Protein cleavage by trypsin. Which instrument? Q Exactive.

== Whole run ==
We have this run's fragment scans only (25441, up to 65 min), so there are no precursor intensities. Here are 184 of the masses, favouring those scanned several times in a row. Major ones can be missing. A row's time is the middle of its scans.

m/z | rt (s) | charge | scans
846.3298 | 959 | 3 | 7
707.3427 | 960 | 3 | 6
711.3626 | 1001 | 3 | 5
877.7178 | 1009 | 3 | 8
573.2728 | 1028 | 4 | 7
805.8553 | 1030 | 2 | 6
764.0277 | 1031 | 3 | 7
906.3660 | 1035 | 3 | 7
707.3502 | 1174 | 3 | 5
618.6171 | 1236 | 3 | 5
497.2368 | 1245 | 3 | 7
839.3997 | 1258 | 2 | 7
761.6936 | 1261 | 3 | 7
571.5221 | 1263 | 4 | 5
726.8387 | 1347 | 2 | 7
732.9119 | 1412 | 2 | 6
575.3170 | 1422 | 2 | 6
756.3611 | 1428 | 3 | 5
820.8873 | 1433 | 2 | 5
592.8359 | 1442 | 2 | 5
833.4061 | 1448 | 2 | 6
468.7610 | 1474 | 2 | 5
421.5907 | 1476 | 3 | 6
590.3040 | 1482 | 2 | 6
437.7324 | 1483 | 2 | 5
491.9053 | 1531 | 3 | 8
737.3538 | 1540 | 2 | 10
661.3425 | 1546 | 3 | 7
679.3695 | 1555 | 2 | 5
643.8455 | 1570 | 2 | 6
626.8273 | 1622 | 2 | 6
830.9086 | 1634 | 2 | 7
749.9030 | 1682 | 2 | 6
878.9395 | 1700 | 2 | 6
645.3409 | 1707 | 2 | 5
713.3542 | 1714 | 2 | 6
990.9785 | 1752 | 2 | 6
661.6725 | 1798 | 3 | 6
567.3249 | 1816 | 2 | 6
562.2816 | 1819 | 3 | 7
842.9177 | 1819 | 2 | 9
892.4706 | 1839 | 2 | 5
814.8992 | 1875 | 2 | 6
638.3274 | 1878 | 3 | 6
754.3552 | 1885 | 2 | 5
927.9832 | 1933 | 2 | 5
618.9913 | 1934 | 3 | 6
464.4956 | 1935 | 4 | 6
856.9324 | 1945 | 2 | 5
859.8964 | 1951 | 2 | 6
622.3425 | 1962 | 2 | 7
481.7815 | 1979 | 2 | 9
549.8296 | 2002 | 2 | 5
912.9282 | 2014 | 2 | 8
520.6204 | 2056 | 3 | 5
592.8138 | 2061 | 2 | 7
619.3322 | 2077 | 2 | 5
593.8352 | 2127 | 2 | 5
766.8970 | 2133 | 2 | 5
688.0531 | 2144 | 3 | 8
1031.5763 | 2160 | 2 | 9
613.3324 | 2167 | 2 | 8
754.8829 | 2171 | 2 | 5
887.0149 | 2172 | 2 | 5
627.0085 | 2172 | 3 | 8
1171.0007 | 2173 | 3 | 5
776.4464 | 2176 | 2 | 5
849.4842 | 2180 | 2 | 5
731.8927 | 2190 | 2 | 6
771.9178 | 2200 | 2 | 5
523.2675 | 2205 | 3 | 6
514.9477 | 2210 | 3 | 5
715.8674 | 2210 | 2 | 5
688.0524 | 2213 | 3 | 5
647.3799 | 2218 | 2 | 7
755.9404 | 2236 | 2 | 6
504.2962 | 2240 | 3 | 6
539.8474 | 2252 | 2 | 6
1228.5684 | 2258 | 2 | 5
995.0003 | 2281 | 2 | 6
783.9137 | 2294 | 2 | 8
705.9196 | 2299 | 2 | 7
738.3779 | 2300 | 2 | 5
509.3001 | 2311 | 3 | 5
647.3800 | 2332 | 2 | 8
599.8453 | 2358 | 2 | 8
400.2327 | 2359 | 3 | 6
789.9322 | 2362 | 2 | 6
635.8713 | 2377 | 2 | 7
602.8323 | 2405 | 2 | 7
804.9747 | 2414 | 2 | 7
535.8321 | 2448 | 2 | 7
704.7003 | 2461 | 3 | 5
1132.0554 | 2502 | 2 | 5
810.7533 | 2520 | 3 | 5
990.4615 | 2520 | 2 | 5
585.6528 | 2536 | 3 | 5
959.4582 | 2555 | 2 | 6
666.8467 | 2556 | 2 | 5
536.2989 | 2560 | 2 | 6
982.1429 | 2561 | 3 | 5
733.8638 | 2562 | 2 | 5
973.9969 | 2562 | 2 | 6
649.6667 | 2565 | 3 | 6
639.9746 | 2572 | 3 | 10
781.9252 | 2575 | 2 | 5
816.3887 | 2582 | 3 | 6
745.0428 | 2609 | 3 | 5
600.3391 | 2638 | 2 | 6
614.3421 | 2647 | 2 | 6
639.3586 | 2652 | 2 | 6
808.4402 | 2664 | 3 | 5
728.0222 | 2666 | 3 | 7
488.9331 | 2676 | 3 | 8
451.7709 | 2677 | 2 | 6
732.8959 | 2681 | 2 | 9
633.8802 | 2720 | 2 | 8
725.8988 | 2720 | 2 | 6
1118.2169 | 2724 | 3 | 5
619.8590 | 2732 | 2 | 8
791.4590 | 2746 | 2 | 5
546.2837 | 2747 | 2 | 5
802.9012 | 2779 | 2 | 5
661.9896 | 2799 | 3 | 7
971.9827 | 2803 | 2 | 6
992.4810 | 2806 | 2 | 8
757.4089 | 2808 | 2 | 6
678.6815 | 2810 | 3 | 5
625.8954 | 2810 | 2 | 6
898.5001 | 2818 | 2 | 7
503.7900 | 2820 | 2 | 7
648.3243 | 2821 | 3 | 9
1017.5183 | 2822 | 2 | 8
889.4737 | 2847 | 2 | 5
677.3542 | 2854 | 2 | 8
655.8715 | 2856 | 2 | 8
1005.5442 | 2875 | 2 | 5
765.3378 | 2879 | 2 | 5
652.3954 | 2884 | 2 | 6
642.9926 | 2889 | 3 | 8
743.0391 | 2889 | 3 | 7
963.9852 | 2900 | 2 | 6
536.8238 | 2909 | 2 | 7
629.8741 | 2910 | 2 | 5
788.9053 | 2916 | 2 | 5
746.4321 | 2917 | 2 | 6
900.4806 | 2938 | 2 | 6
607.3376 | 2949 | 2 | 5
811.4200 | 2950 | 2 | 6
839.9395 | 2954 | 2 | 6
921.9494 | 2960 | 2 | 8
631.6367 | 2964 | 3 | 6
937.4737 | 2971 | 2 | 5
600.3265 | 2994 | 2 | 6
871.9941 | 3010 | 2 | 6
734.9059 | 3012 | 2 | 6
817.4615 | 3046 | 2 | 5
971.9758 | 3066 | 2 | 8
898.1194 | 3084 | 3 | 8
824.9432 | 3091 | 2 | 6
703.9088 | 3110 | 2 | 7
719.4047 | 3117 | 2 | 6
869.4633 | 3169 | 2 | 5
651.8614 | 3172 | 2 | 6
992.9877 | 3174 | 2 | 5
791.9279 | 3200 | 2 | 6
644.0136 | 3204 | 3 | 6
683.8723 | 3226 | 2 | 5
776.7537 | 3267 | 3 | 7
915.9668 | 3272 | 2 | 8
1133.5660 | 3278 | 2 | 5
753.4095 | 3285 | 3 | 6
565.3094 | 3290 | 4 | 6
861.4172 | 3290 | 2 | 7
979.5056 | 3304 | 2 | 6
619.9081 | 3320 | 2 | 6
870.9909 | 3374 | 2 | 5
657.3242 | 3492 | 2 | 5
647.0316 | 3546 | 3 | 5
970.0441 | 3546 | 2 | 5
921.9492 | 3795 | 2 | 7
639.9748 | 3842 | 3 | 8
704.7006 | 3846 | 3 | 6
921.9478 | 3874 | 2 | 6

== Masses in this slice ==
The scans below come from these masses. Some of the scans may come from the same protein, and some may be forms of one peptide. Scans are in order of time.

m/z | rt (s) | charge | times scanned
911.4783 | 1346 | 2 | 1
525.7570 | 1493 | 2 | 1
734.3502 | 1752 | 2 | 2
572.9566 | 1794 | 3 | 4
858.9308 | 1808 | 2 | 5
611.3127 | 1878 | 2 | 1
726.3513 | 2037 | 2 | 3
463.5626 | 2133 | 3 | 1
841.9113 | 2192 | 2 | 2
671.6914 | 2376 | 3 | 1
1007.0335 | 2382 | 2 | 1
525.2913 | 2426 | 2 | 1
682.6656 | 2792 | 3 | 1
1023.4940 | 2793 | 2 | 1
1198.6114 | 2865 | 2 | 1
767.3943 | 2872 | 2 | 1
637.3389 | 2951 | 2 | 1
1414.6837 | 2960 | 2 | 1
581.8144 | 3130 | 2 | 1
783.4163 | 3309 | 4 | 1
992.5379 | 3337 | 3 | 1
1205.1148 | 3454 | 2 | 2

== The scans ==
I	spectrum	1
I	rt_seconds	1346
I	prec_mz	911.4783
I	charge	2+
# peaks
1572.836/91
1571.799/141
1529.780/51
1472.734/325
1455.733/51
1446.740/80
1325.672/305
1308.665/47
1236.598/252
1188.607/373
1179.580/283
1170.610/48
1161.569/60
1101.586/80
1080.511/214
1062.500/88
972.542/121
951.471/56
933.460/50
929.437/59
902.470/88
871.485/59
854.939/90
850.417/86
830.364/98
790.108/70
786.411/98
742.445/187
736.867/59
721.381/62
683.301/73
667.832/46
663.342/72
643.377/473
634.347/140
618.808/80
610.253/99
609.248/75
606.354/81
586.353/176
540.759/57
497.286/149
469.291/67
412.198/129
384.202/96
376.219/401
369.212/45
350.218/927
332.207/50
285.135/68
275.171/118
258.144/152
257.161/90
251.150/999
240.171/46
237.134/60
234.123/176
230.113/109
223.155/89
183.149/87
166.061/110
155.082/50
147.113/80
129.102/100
Best match: LHVFHSETEVGPITQK, probability 99%
Fragment annotation: 129.102 (y1-18), 147.113 (y1), 155.082 (int. GP), 223.155 (a2), 230.113 (int. TQ), 237.134 (int. HV), 251.150 (b2), 257.161 (y2-18), 258.144 (y2-17), 275.171 (y2), 285.135 (int. FH), 332.207 (b3-18), 350.218 (b3), 369.212 (int. GPIT), 376.219 (y3), 384.202 (int. HVF), 469.291 (a4), 497.286 (b4), 540.759 (b9^2), 586.353 (y5), 606.354 (a5), 618.808 (b11^2), 634.347 (b5), 643.377 (y6), 663.342 (y12^2), 721.381 (b6), 736.867 (y13^2), 742.445 (y7), 786.411 (y14^2), 850.417 (b7), 854.939 (y15^2), 871.485 (y8), 902.470 (prec-18^2), 933.460 (b8-18), 951.471 (b8), 972.542 (y9), 1062.500 (b9-18), 1080.511 (b9), 1101.586 (y10), 1161.569 (b10-18), 1170.610 (y11-18), 1179.580 (b10), 1188.607 (y11), 1236.598 (b11), 1325.672 (y12), 1446.740 (b13), 1472.734 (y13), 1529.780 (b14-18), 1571.799 (y14)

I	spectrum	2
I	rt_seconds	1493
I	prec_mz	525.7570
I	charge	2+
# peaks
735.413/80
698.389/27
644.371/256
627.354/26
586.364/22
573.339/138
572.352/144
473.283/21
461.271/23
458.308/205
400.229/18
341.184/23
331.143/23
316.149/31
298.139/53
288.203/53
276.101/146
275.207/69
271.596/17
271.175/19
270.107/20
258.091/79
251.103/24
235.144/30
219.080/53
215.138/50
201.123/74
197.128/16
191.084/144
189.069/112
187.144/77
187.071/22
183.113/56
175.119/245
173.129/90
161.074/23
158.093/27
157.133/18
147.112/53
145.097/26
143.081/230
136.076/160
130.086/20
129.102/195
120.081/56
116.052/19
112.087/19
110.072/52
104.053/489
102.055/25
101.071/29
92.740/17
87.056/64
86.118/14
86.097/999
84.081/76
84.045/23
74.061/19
Best match: MGSMADAVIR, probability 99%
Fragment annotation: 86.097 (immonium L/I), 104.053 (immonium M), 112.087 (immonium R-17), 158.093 (y1-17), 161.074 (a2), 175.119 (y1), 187.071 (int. AD), 189.069 (b2), 191.084 (int. SM-28), 219.080 (int. SM), 258.091 (b3-18), 271.175 (y2-17), 276.101 (b3), 288.203 (y2), 458.308 (y4), 573.339 (y5), 644.371 (y6)

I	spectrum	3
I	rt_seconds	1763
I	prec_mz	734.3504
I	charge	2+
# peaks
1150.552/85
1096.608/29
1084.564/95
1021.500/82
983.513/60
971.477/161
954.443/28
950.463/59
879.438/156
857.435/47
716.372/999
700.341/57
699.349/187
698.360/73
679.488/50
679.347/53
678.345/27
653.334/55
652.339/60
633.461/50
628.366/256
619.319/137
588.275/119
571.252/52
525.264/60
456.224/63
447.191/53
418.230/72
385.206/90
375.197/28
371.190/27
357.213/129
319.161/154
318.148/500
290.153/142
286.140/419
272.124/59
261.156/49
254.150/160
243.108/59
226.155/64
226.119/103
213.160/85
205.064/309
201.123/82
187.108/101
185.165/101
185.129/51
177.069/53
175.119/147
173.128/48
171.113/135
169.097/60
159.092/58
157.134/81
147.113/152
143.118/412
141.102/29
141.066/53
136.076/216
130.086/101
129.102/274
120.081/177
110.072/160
Best match: M[Oxidation]GIEAAYPPFNNK, probability 99%
Fragment annotation: 120.081 (immonium F), 129.102 (y1-18), 130.086 (y1-17), 136.076 (immonium Y), 141.066 (b2-64), 143.118 (int. GI-28), 147.113 (y1), 171.113 (int. GI), 177.069 (a2), 205.064 (b2), 254.150 (b3-64), 261.156 (y2), 272.124 (int. EAA), 290.153 (a3), 318.148 (b3), 371.190 (int. GIEA), 375.197 (y3), 385.206 (int. IEAA), 447.191 (b4), 456.224 (int. PPFN), 525.264 (b6-64), 571.252 (b6-18), 619.319 (y5), 699.349 (y6-17), 716.372 (y6), 879.438 (y7), 1021.500 (y9), 1150.552 (y10)

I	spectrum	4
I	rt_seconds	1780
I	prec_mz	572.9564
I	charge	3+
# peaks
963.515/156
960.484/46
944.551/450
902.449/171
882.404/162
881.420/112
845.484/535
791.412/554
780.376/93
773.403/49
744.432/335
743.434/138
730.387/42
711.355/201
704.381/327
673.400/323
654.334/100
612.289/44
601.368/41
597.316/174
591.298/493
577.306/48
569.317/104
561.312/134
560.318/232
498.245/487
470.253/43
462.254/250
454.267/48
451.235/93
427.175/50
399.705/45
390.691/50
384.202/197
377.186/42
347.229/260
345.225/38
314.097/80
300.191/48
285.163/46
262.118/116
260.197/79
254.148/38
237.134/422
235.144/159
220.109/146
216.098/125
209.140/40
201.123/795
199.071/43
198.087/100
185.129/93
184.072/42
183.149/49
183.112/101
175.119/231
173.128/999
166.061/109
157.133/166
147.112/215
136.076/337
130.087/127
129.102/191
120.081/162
Best match: VHFNVGGSQSIEDSLK, probability 99%
Fragment annotation: 120.081 (immonium F), 129.102 (y1-18), 130.087 (y1-17), 147.112 (y1), 209.140 (a2), 237.134 (b2), 260.197 (y2), 347.229 (y3), 384.202 (b3), 390.691 (b8-18^2), 451.235 (y8-18^2), 462.254 (y4), 470.253 (a4), 498.245 (b4), 569.317 (a5), 591.298 (y5), 597.316 (b5), 654.334 (b6), 704.381 (y6), 711.355 (b7), 773.403 (y7-18), 780.376 (b8-18), 791.412 (y7), 902.449 (y8-17)

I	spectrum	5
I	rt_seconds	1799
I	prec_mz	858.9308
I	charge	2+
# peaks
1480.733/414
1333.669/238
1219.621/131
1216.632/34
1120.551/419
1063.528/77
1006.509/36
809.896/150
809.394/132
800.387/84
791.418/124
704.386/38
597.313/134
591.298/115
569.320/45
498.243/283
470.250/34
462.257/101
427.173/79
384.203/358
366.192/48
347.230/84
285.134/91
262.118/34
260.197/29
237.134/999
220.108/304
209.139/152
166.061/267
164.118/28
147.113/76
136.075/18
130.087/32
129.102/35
The same neutral mass as scan 4, at another charge and at about the same time. Shared peaks include that scan's b5, y1, y2, y3, y4, y5, y6 and y7.
Best match: VHFNVGGSQSIEDSLK, probability 99%
Fragment annotation: 129.102 (y1-18), 130.087 (y1-17), 147.113 (y1), 209.139 (a2), 237.134 (b2), 260.197 (y2), 262.118 (int. FN), 285.134 (int. HF), 347.230 (y3), 366.192 (b3-18), 384.203 (b3), 462.257 (y4), 470.250 (a4), 498.243 (b4), 569.320 (a5), 591.298 (y5), 597.313 (b5), 704.386 (y6), 791.418 (y7), 800.387 (y15-18^2), 809.394 (y15^2), 809.896 (y15^2 iso1), 1006.509 (y9), 1063.528 (y10), 1120.551 (y11), 1219.621 (y12), 1333.669 (y13), 1480.733 (y14)

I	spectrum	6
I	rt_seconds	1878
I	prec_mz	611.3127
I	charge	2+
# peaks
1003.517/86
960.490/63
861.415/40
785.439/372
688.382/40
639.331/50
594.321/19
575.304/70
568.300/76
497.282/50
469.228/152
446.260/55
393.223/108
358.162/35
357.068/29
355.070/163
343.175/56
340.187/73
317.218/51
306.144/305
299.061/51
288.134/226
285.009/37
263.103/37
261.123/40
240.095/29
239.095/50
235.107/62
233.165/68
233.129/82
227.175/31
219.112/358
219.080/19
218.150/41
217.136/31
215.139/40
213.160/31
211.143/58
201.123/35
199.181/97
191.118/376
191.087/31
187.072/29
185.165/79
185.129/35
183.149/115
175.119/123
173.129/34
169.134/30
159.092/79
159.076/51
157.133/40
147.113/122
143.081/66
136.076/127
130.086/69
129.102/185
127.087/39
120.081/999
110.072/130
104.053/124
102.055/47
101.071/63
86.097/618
Best match: FASMPIEEVAK, probability 99%
Fragment annotation: 86.097 (immonium L/I), 102.055 (immonium E), 104.053 (immonium M), 120.081 (immonium F), 129.102 (y1-18), 130.086 (y1-17), 147.113 (y1), 159.076 (int. AS), 183.149 (int. PI-28), 191.118 (a2), 201.123 (y2-17), 211.143 (int. PI), 218.150 (y2), 219.080 (int. SM), 219.112 (b2), 288.134 (b3-18), 306.144 (b3), 317.218 (y3), 340.187 (int. PIE), 358.162 (int. EEV), 393.223 (y7^2), 446.260 (y4), 469.228 (int. PIEE), 568.300 (int. PIEEV), 575.304 (y5), 639.331 (int. PIEEVA), 688.382 (y6), 785.439 (y7), 1003.517 (y9)

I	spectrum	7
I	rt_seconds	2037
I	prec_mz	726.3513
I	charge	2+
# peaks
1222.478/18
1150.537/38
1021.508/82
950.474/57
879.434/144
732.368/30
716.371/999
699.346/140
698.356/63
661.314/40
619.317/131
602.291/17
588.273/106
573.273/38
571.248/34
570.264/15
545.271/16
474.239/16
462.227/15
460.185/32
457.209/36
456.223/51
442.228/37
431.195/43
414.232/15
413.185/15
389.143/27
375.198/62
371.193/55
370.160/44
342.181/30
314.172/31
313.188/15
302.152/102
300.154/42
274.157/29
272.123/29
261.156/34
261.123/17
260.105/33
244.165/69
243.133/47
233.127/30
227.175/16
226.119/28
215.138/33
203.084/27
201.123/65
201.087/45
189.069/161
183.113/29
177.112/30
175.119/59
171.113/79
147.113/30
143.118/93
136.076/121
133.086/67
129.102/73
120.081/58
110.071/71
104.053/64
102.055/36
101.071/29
Relative to scan 3, this peptide measures about 16.00 Da lighter. Recurring here: scan 3's y1, y2, y3, y5, y6, y7, y9 and y10. Moved by the same mass: scan 3's b2 to 189.069, b3 to 302.152, b4 to 431.195.
Best match: MGIEAAYPPFNNK, probability 99%
Fragment annotation: 102.055 (immonium E), 104.053 (immonium M), 120.081 (immonium F), 129.102 (y1-18), 136.076 (immonium Y), 143.118 (int. GI-28), 147.113 (y1), 171.113 (int. GI), 189.069 (b2), 201.087 (int. EA), 215.138 (int. IE-28), 233.127 (int. YP-28), 243.133 (int. IE), 261.123 (int. YP), 261.156 (y2), 272.123 (int. EAA), 274.157 (a3), 300.154 (int. GIE), 302.152 (b3), 314.172 (int. IEA), 342.181 (int. PPF), 371.193 (int. GIEA), 375.198 (y3), 413.185 (b4-18), 431.195 (b4), 456.223 (int. PPFN), 545.271 (a6), 570.264 (int. PPFNN), 573.273 (b6), 602.291 (y5-17), 619.317 (y5), 699.346 (y6-17), 716.371 (y6), 879.434 (y7), 950.474 (y8), 1021.508 (y9), 1150.537 (y10)

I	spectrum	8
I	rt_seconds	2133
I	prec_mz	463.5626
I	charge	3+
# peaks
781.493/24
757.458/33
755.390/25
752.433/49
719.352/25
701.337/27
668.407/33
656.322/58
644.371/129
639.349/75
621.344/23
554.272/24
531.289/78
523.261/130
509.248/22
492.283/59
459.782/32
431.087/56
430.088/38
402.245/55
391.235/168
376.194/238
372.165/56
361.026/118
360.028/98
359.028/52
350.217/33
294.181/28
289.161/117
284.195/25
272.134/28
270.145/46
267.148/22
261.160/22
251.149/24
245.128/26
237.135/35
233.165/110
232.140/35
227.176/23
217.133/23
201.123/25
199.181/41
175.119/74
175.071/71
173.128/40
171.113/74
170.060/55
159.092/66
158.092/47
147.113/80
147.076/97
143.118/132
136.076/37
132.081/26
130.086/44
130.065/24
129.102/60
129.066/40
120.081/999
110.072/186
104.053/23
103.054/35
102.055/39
Best match: YAHVTFFFSGGR, probability 99%
Fragment annotation: 110.072 (immonium H), 120.081 (immonium F), 136.076 (immonium Y), 158.092 (y1-17), 173.128 (int. VT-28), 175.119 (y1), 201.123 (int. VT), 232.140 (y2), 237.135 (int. HV), 272.134 (y3-17), 289.161 (y3), 372.165 (b3), 376.194 (y4), 523.261 (y5), 554.272 (b5-18), 701.337 (b6-18), 719.352 (b6)
Likely also present: SSLFTPFK (2+), giving 147.113 (y1), 175.071 (b2), 294.181 (y2), 391.235 (y3), 492.283 (y4), 639.349 (y5), 752.433 (y6)

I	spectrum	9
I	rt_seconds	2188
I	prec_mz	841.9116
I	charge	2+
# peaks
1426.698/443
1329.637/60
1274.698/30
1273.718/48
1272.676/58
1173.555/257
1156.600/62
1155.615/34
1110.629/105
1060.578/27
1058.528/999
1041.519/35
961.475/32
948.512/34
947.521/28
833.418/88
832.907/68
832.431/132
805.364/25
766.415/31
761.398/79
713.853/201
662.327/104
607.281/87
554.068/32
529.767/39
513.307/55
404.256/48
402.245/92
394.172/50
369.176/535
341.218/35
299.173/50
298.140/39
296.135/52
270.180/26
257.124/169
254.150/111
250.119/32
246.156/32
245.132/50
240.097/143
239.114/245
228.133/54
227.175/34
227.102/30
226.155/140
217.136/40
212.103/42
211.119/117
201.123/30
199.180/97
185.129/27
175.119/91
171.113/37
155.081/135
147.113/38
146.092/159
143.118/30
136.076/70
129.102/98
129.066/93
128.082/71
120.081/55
Best match: QQPGVDPEAVMEGVAR, probability 99%
Fragment annotation: 143.118 (int. AV-28), 155.081 (int. PG), 171.113 (int. AV), 175.119 (y1), 227.102 (int. PE), 228.133 (int. GVA), 239.114 (b2-18), 240.097 (b2-17), 246.156 (y2), 254.150 (int. PGV), 257.124 (b2), 298.140 (int. PEA), 369.176 (int. PGVD), 394.172 (b4-17), 402.245 (y4), 529.767 (y10^2), 607.281 (b6-18), 662.327 (y6), 713.853 (y14^2), 761.398 (y7), 832.431 (y8), 832.907 (prec-18^2), 961.475 (y9), 1058.528 (y10), 1173.555 (y11), 1329.637 (y13), 1426.698 (y14)

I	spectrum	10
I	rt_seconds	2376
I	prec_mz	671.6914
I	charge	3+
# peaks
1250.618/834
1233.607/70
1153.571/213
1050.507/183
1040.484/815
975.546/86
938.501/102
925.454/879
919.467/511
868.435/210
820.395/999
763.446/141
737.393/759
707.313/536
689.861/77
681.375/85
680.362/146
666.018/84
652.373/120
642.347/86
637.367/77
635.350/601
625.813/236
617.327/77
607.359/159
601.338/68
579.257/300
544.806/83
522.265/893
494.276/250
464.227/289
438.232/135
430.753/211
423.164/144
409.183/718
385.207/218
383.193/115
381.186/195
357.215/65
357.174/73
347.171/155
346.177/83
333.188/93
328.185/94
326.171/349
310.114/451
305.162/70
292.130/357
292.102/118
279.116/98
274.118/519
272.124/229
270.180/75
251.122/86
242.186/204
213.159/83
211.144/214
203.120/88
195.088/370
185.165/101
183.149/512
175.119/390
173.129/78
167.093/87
Best match: HGDVILKPLDGMGGTSIFR, probability 99%
Fragment annotation: 167.093 (a2), 175.119 (y1), 183.149 (int. PL-28), 185.165 (int. VI-28), 195.088 (b2), 211.144 (int. PL), 213.159 (int. VI), 242.186 (int. LK), 272.124 (int. GDV), 292.102 (b3-18), 305.162 (y2-17), 310.114 (b3), 326.171 (int. PLD), 328.185 (int. DVI), 381.186 (a4), 383.193 (int. PLDG), 385.207 (int. GDVI), 409.183 (b4), 430.753 (b8^2), 494.276 (a5), 522.265 (b5), 544.806 (b10^2), 607.359 (a6), 625.813 (y12^2), 635.350 (b6), 666.018 (prec-17^3), 689.861 (y13^2), 737.393 (y7), 763.446 (b7), 868.435 (y8), 925.454 (y9), 938.501 (y18^2), 1040.484 (y10), 1153.571 (y11), 1250.618 (y12)

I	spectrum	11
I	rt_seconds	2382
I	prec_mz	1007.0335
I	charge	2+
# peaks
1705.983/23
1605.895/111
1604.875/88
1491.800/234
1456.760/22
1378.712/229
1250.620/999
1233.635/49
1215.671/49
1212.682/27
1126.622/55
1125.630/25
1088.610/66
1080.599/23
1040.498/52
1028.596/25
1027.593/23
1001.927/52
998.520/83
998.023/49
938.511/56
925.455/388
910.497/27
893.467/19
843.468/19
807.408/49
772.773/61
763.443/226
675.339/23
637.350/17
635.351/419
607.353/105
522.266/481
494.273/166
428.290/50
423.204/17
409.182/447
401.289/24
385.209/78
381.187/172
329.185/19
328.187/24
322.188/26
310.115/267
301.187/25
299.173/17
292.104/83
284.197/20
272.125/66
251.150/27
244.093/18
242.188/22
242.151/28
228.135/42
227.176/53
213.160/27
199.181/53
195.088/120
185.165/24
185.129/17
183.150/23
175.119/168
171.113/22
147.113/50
Same neutral mass as scan 10, in a different charge state and at about the same time. The peaks in common include that scan's b4, b5, b6, b7, y1, y9, y12 and y18^2.
Best match: HGDVILKPLDGMGGTSIFR, probability 99%
Fragment annotation: 175.119 (y1), 185.165 (int. VI-28), 195.088 (b2), 199.181 (int. IL-28), 213.160 (int. VI), 227.176 (int. IL), 242.188 (int. LK), 272.125 (int. GDV), 292.104 (b3-18), 310.115 (b3), 322.188 (y2), 328.187 (int. DVI), 381.187 (a4), 385.209 (int. GDVI), 409.182 (b4), 494.273 (a5), 522.266 (b5), 607.353 (a6), 635.351 (b6), 763.443 (b7), 843.468 (b8-17), 925.455 (y9), 938.511 (y18^2), 998.023 (prec-18^2), 998.520 (prec-17^2), 1088.610 (b10), 1250.620 (y12), 1378.712 (y13), 1491.800 (y14), 1604.875 (y15)

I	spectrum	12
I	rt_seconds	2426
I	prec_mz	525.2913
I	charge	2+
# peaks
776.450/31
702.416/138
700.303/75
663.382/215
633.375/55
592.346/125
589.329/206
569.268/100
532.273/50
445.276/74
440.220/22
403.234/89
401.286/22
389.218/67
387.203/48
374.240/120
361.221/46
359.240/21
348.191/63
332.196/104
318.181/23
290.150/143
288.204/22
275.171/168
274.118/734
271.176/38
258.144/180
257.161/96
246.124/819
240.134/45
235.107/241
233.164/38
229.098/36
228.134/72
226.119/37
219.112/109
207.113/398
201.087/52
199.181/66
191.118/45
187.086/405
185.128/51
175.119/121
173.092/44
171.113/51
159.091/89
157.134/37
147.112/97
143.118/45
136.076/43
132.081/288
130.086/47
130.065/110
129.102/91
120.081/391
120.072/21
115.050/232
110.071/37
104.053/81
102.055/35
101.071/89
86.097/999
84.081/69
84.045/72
Best match: SWLAFAVQK, probability 99%
Fragment annotation: 84.045 (immonium Q-17), 84.081 (immonium K-17), 86.097 (immonium L/I), 101.071 (immonium Q), 120.081 (immonium F), 129.102 (y1-18), 130.086 (y1-17), 143.118 (int. AV-28), 147.112 (y1), 157.134 (int. LA-28), 159.091 (immonium W), 171.113 (int. AV), 185.128 (int. LA), 191.118 (int. AF-28), 219.112 (int. AF), 228.134 (int. VQ), 246.124 (a2), 257.161 (y2-18), 258.144 (y2-17), 274.118 (b2), 275.171 (y2), 290.150 (int. AFA), 318.181 (int. FAV), 332.196 (y6^2), 374.240 (y3), 387.203 (b3), 389.218 (int. AFAV), 403.234 (int. LAFA), 445.276 (y4), 592.346 (y5), 663.382 (y6)

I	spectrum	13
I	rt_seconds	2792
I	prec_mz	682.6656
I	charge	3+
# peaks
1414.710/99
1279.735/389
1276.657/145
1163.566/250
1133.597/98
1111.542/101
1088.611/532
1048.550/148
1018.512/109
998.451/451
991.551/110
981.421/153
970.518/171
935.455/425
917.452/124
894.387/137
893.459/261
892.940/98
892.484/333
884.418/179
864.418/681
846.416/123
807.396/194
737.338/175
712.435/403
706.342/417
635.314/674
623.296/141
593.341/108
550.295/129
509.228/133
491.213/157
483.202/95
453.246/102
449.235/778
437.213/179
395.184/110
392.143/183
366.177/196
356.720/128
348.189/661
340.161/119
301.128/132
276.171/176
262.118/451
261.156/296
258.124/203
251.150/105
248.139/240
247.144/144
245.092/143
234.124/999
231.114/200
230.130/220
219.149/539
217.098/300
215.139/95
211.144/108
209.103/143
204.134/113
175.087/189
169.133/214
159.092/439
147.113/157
Best match: NFNWAHLDIAGTAWTSGGK, probability 99%
Fragment annotation: 147.113 (y1), 159.092 (immonium W), 204.134 (y2), 209.103 (int. AH), 230.130 (int. WA-28), 234.124 (a2), 245.092 (b2-17), 251.150 (int. HL), 258.124 (int. WA), 261.156 (y3), 262.118 (b2), 301.128 (int. NW), 348.189 (y4), 366.177 (int. HLD), 395.184 (int. WAH), 437.213 (int. AHLD), 449.235 (y5), 491.213 (b8-17^2), 509.228 (int. NWAH), 635.314 (y6), 706.342 (y7), 807.396 (y8), 846.416 (y9-18), 864.418 (y9), 884.418 (b16-18^2), 892.940 (y17^2), 917.452 (y10-18), 935.455 (y10), 981.421 (b8-17), 998.451 (b8), 1048.550 (y11), 1111.542 (b9), 1163.566 (y12), 1276.657 (y13)
Likely also present: QFPVGEIYALAR (2+), giving 593.341 (y5), 892.484 (y8), 991.551 (y9), 1088.611 (y10)

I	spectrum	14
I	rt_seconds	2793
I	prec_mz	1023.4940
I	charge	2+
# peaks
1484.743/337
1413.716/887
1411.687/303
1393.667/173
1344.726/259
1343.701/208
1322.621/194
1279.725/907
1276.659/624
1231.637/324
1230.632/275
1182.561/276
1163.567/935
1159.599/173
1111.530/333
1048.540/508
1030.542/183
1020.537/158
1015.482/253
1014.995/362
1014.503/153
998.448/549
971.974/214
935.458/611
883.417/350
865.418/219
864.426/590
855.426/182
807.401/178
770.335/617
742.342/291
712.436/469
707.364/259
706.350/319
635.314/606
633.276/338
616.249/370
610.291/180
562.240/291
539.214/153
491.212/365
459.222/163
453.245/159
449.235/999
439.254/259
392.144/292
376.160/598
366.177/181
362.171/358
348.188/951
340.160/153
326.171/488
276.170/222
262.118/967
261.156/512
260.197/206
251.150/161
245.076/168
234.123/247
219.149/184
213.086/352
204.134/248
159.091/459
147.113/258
The same neutral mass as scan 13, at another charge and at about the same time. Recurring here: that scan's y6, y7, y8, y9, y10, y11, y12 and y13.
Best match: NFNWAHLDIAGTAWTSGGK, probability 99%
Fragment annotation: 147.113 (y1), 159.091 (immonium W), 204.134 (y2), 234.123 (a2), 251.150 (int. HL), 261.156 (y3), 262.118 (b2), 348.188 (y4), 366.177 (int. HLD), 376.160 (b3), 449.235 (y5), 459.222 (y10-18^2), 562.240 (b4), 616.249 (b5-17), 633.276 (b5), 635.314 (y6), 706.350 (y7), 707.364 (y14^2), 742.342 (a6), 770.335 (b6), 807.401 (y8), 855.426 (a7), 864.426 (y9), 865.418 (b7-18), 883.417 (b7), 935.458 (y10), 998.448 (b8), 1048.540 (y11), 1111.530 (b9), 1163.567 (y12), 1182.561 (b10), 1276.659 (y13), 1322.621 (b12-18), 1393.667 (b13-18), 1411.687 (b13), 1413.716 (y14), 1484.743 (y15)

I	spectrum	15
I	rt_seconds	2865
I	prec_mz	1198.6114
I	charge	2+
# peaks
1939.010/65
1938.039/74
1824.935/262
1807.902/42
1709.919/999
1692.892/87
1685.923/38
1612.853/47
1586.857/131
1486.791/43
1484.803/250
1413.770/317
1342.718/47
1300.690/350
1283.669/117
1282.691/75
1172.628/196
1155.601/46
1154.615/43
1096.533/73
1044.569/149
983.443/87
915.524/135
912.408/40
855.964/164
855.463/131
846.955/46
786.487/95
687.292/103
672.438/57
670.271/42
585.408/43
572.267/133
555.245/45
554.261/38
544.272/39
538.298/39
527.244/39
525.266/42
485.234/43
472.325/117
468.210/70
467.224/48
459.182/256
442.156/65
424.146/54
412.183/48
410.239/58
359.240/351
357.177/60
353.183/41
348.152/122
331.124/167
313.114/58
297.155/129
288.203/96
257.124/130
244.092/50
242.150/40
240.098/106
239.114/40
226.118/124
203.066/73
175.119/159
Best match: SDQQLDPQALQQEENSLIALR, probability 99%
Fragment annotation: 175.119 (y1), 203.066 (b2), 226.118 (int. PQ), 242.150 (int. QL), 244.092 (int. DQ), 257.124 (int. QQ), 288.203 (y2), 297.155 (int. PQA), 313.114 (b3-18), 331.124 (b3), 357.177 (int. QLD), 359.240 (y3), 410.239 (int. PQAL), 412.183 (int. DPQA), 442.156 (b4-17), 459.182 (b4), 472.325 (y4), 485.234 (int. DQQL), 538.298 (int. PQALQ), 544.272 (a5), 554.261 (b5-18), 555.245 (b5-17), 572.267 (b5), 585.408 (y5), 670.271 (b6-17), 672.438 (y6), 687.292 (b6), 786.487 (y7), 846.955 (y15-17^2), 855.463 (y15^2), 855.964 (y15^2 iso1), 912.408 (b8), 915.524 (y8), 983.443 (b9), 1044.569 (y9), 1096.533 (b10), 1154.615 (y10-18), 1155.601 (y10-17), 1172.628 (y10), 1283.669 (y11-17), 1300.690 (y11), 1413.770 (y12), 1484.803 (y13), 1612.853 (y14), 1692.892 (y15-17), 1709.919 (y15), 1807.902 (y16-17), 1824.935 (y16), 1938.039 (y17)

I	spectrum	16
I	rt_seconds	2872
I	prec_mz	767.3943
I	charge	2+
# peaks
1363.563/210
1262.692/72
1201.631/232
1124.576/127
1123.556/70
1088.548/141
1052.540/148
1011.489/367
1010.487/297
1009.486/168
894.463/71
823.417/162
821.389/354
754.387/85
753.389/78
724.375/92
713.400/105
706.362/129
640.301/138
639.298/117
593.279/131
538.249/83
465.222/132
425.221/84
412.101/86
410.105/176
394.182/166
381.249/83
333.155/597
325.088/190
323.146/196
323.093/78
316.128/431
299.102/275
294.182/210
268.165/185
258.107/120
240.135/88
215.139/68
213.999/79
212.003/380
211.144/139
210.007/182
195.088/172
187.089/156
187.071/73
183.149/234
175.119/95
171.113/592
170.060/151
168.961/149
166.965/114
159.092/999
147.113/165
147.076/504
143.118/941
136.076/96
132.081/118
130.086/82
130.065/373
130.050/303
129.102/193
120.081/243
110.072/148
Best match: GHQAAQLDPLGLWQ, probability 99%
Fragment annotation: 110.072 (immonium H), 130.050 (y1-17), 147.076 (y1), 159.092 (immonium W), 195.088 (b2), 268.165 (int. PLG), 316.128 (y2-17), 323.146 (b3), 333.155 (y2), 381.249 (int. PLGL), 394.182 (b4), 465.222 (b5), 593.279 (b6), 706.362 (b7), 713.400 (y6), 821.389 (b8), 1052.540 (y9-17), 1088.548 (b11), 1201.631 (b12)

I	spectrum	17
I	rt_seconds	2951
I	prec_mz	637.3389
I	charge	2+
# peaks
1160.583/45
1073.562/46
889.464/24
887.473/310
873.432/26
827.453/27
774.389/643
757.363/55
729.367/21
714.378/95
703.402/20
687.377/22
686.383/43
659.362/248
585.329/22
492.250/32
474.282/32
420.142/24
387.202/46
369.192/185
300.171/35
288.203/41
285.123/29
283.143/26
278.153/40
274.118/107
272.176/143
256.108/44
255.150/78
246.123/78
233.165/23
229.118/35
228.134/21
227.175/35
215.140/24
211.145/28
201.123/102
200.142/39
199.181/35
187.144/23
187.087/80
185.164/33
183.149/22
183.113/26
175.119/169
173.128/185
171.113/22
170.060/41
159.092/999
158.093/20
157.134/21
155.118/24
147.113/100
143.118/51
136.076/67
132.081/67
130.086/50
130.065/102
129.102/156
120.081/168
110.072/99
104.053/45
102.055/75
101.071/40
Best match: LSWLN[Deamidated]GQWLR, probability 99%
Fragment annotation: 101.071 (immonium Q), 158.093 (y1-17), 159.092 (immonium W), 173.128 (a2), 175.119 (y1), 183.113 (b2-18), 201.123 (b2), 229.118 (int. LN[Deamidated]), 246.123 (int. SW-28), 256.108 (int. SW-18), 272.176 (int. WL-28), 274.118 (int. SW), 288.203 (y2), 300.171 (int. WL), 369.192 (b3-18), 387.202 (b3), 474.282 (y3), 659.362 (y5), 757.363 (y6-17), 774.389 (y6), 887.473 (y7), 1073.562 (y8), 1160.583 (y9)

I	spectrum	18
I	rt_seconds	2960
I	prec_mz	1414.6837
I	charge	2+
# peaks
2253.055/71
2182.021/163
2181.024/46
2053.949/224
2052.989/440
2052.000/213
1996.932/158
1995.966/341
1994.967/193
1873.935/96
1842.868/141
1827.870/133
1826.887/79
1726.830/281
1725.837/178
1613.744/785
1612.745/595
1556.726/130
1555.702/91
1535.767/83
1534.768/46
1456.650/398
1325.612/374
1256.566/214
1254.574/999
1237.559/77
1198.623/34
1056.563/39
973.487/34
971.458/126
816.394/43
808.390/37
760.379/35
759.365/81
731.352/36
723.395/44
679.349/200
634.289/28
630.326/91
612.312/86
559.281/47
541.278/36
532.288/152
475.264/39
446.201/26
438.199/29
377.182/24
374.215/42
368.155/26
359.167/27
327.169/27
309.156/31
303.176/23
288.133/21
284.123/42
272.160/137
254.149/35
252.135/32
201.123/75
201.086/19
Best match: SIAFGTAEGPATIGVMAPGEYEFGTAQR, probability 99%
Fragment annotation: 201.086 (int. AE), 201.123 (b2), 254.149 (b3-18), 272.160 (b3), 284.123 (int. EGP), 303.176 (y2), 327.169 (int. GPAT), 374.215 (y3), 377.182 (int. AFGT), 475.264 (y4), 532.288 (y5), 559.281 (b6-18), 630.326 (b7-18), 679.349 (y6), 759.365 (b8-18), 808.390 (y7), 816.394 (b9-18), 971.458 (y8), 1198.623 (b13-18), 1237.559 (y11-17), 1254.574 (y11), 1325.612 (y12), 1456.650 (y13), 1555.702 (y14), 1612.745 (y15), 1613.744 (y15 iso1), 1725.837 (y16), 1726.830 (y16 iso1), 1826.887 (y17), 1994.967 (y19), 1995.966 (y19 iso1), 2052.000 (y20), 2052.989 (y20 iso1), 2181.024 (y21)

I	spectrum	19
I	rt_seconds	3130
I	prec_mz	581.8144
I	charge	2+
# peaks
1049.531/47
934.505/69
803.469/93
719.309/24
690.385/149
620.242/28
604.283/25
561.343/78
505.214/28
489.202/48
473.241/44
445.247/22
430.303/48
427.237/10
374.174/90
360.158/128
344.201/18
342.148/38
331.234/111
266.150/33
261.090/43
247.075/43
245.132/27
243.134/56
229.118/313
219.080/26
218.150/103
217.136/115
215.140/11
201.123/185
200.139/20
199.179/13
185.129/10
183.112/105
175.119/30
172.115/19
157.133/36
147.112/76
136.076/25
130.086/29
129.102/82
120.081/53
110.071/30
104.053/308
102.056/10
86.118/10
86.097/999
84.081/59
Best match: IDMLEMVLAK, probability 99%
Fragment annotation: 84.081 (immonium K-17), 86.097 (immonium L/I), 102.056 (immonium E), 104.053 (immonium M), 129.102 (y1-18), 130.086 (y1-17), 147.112 (y1), 157.133 (int. LA-28), 185.129 (int. LA), 200.139 (y2-18), 201.123 (a2), 215.140 (int. LE-28), 217.136 (int. ML-28), 218.150 (y2), 219.080 (int. DM-28), 229.118 (b2), 243.134 (int. LE), 245.132 (int. ML), 247.075 (int. DM), 261.090 (int. EM), 331.234 (y3), 342.148 (b3-18), 344.201 (int. MVL), 360.158 (b3), 374.174 (int. MLE), 430.303 (y4), 445.247 (a4), 473.241 (b4), 489.202 (int. DMLE), 505.214 (int. MLEM), 561.343 (y5), 690.385 (y6), 803.469 (y7), 934.505 (y8), 1049.531 (y9)

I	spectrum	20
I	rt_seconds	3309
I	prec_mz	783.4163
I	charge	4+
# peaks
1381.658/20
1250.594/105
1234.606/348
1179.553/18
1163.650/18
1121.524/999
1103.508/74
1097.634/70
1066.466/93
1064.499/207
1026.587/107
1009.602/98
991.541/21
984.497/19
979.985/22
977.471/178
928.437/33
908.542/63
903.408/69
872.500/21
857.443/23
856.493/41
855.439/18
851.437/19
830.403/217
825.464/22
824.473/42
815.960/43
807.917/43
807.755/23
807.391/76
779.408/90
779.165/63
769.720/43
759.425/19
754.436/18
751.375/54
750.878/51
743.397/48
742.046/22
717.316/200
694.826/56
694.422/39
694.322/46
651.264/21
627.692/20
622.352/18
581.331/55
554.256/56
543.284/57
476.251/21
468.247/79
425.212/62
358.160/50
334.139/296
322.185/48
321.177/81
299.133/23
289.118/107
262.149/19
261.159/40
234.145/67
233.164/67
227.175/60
Best match: SATGVKDEDYIAHLLVANSHTTLLLFSSK, probability 99%
Fragment annotation: 234.145 (y2), 299.133 (b4-18), 321.177 (y3), 322.185 (int. IAH), 468.247 (y4), 581.331 (y5), 627.692 (y17^3), 694.322 (b13^2), 694.422 (y6), 694.826 (b13^2 iso1), 750.878 (b14^2), 751.375 (b14^2 iso1), 759.425 (y14^2), 779.165 (prec-17^4), 815.960 (y15^2), 872.500 (y16^2), 903.408 (b9), 908.542 (y8), 984.497 (b19-17^2), 991.541 (y27^3), 1009.602 (y9), 1066.466 (b10), 1179.553 (b11), 1250.594 (b12)
Likely also present: DAFLGSFLYEYSR (2+), giving 334.139 (b3), 425.212 (y3), 554.256 (y4), 830.403 (y6), 851.437 (b8), 977.471 (y7), 1121.524 (y9), 1234.606 (y10)

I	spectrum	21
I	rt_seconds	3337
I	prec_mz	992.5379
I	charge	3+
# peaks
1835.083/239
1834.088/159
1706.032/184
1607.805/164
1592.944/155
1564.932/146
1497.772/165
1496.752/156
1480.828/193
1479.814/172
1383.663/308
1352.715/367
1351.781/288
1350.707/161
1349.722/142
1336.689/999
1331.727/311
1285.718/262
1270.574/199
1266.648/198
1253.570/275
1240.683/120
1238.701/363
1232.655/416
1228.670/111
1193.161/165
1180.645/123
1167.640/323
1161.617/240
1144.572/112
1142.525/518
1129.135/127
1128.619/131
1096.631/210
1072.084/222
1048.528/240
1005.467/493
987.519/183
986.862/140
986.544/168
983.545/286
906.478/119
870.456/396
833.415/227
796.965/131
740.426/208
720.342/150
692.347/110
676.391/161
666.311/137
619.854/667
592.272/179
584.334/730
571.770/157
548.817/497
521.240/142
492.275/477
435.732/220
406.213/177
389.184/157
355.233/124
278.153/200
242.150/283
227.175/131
Best match: RPAFAQAQLLAALQIIQHGDIQADQMK, probability 98%
Fragment annotation: 227.175 (int. LL), 242.150 (int. QL), 278.153 (y2), 355.233 (int. QLL), 389.184 (y3-17), 406.213 (y3), 435.732 (b8^2), 492.275 (b9^2), 521.240 (y4), 548.817 (b10^2), 571.770 (y10^2), 584.334 (b11^2), 592.272 (y5), 619.854 (b12^2), 676.391 (b13^2), 692.347 (y12^2), 720.342 (y6), 740.426 (b14^2), 796.965 (b15^2), 833.415 (y7), 870.456 (b8), 983.545 (b9), 986.544 (prec-18^3), 986.862 (prec-17^3), 1005.467 (y9), 1072.084 (b20^2), 1096.631 (b10), 1128.619 (b21^2), 1142.525 (y10), 1238.701 (b12), 1253.570 (y11-17), 1270.574 (y11), 1285.718 (b24^2), 1349.722 (b25^2), 1351.781 (b13), 1352.715 (y25-18^2), 1383.663 (y12), 1479.814 (b14), 1480.828 (b14 iso1), 1496.752 (y13), 1564.932 (a15), 1592.944 (b15), 1607.805 (y14-17), 1706.032 (b16), 1834.088 (b17), 1835.083 (b17 iso1)

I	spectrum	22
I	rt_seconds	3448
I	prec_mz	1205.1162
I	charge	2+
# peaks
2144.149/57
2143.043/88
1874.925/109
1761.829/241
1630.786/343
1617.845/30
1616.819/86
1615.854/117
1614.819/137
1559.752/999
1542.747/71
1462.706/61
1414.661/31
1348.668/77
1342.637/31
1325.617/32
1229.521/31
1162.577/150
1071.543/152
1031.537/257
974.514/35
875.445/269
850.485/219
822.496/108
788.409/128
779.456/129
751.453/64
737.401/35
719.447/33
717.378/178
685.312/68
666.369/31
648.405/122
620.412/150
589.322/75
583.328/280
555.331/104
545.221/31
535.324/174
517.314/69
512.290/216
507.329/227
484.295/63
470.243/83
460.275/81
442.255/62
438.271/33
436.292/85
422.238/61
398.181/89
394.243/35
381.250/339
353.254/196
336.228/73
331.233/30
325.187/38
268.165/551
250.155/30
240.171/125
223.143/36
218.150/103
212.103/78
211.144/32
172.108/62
Best match: GPLPGLLMAPNWMGVSAGAEEIAK, probability 99%
Fragment annotation: 211.144 (int. PL), 212.103 (int. PN), 218.150 (y2), 240.171 (a3), 250.155 (b3-18), 268.165 (b3), 331.233 (y3), 381.250 (int. LPGL), 394.243 (a5), 398.181 (int. PNW), 422.238 (b5), 460.275 (y4), 507.329 (a6), 512.290 (int. PGLLM), 517.314 (b6-18), 535.324 (b6), 583.328 (int. PGLLMA), 589.322 (y5), 620.412 (a7), 648.405 (b7), 685.312 (int. PNWMGV), 717.378 (y7), 751.453 (a8), 779.456 (b8), 788.409 (y8), 822.496 (a9), 850.485 (b9), 875.445 (y9), 974.514 (y10), 1031.537 (y11), 1071.543 (y21^2), 1162.577 (y12), 1348.668 (y13), 1462.706 (y14), 1559.752 (y15), 1630.786 (y16), 1761.829 (y17), 1874.925 (y18)

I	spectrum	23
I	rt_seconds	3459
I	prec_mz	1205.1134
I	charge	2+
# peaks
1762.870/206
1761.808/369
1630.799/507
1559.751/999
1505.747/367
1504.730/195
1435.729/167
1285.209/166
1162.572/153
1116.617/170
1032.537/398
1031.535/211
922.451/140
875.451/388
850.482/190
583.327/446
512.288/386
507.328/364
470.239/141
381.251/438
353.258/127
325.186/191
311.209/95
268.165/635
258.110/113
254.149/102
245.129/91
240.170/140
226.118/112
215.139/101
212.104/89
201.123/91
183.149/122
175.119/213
Same precursor as scan 22 and at about the same time. The peaks in common include that scan's b3, b9, y9, y11, y12, y15, y16 and y17.
Best match: GPLPGLLMAPNWMGVSAGAEEIAK, probability 90%
Fragment annotation: 201.123 (y2-17), 212.104 (int. PN), 240.170 (a3), 245.129 (int. LM), 258.110 (int. GAE), 268.165 (b3), 381.251 (int. LPGL), 512.288 (int. PGLLM), 583.327 (int. PGLLMA), 850.482 (b9), 875.451 (y9), 1031.535 (y11), 1162.572 (y12), 1435.729 (b14), 1559.751 (y15), 1630.799 (y16), 1761.808 (y17)

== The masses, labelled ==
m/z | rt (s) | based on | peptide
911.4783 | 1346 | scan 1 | LHVFHSETEVGPITQK
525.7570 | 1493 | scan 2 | MGSMADAVIR
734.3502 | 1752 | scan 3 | M[Oxidation]GIEAAYPPFNNK
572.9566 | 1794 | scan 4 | VHFNVGGSQSIEDSLK
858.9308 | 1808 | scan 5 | VHFNVGGSQSIEDSLK
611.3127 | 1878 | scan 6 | FASMPIEEVAK
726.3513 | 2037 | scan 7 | MGIEAAYPPFNNK
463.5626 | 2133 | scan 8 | YAHVTFFFSGGR
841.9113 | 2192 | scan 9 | QQPGVDPEAVMEGVAR
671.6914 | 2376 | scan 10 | HGDVILKPLDGMGGTSIFR
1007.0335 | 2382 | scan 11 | HGDVILKPLDGMGGTSIFR
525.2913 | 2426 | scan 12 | SWLAFAVQK
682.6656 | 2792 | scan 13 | NFNWAHLDIAGTAWTSGGK
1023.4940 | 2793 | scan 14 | NFNWAHLDIAGTAWTSGGK
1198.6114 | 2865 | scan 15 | SDQQLDPQALQQEENSLIALR
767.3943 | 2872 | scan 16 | GHQAAQLDPLGLWQ
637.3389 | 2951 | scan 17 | LSWLN[Deamidated]GQWLR
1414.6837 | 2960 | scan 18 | SIAFGTAEGPATIGVMAPGEYEFGTAQR
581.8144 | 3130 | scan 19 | IDMLEMVLAK
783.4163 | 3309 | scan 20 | SATGVKDEDYIAHLLVANSHTTLLLFSSK
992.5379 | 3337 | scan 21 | RPAFAQAQLLAALQIIQHGDIQADQMK
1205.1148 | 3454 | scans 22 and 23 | GPLPGLLMAPNWMGVSAGAEEIAK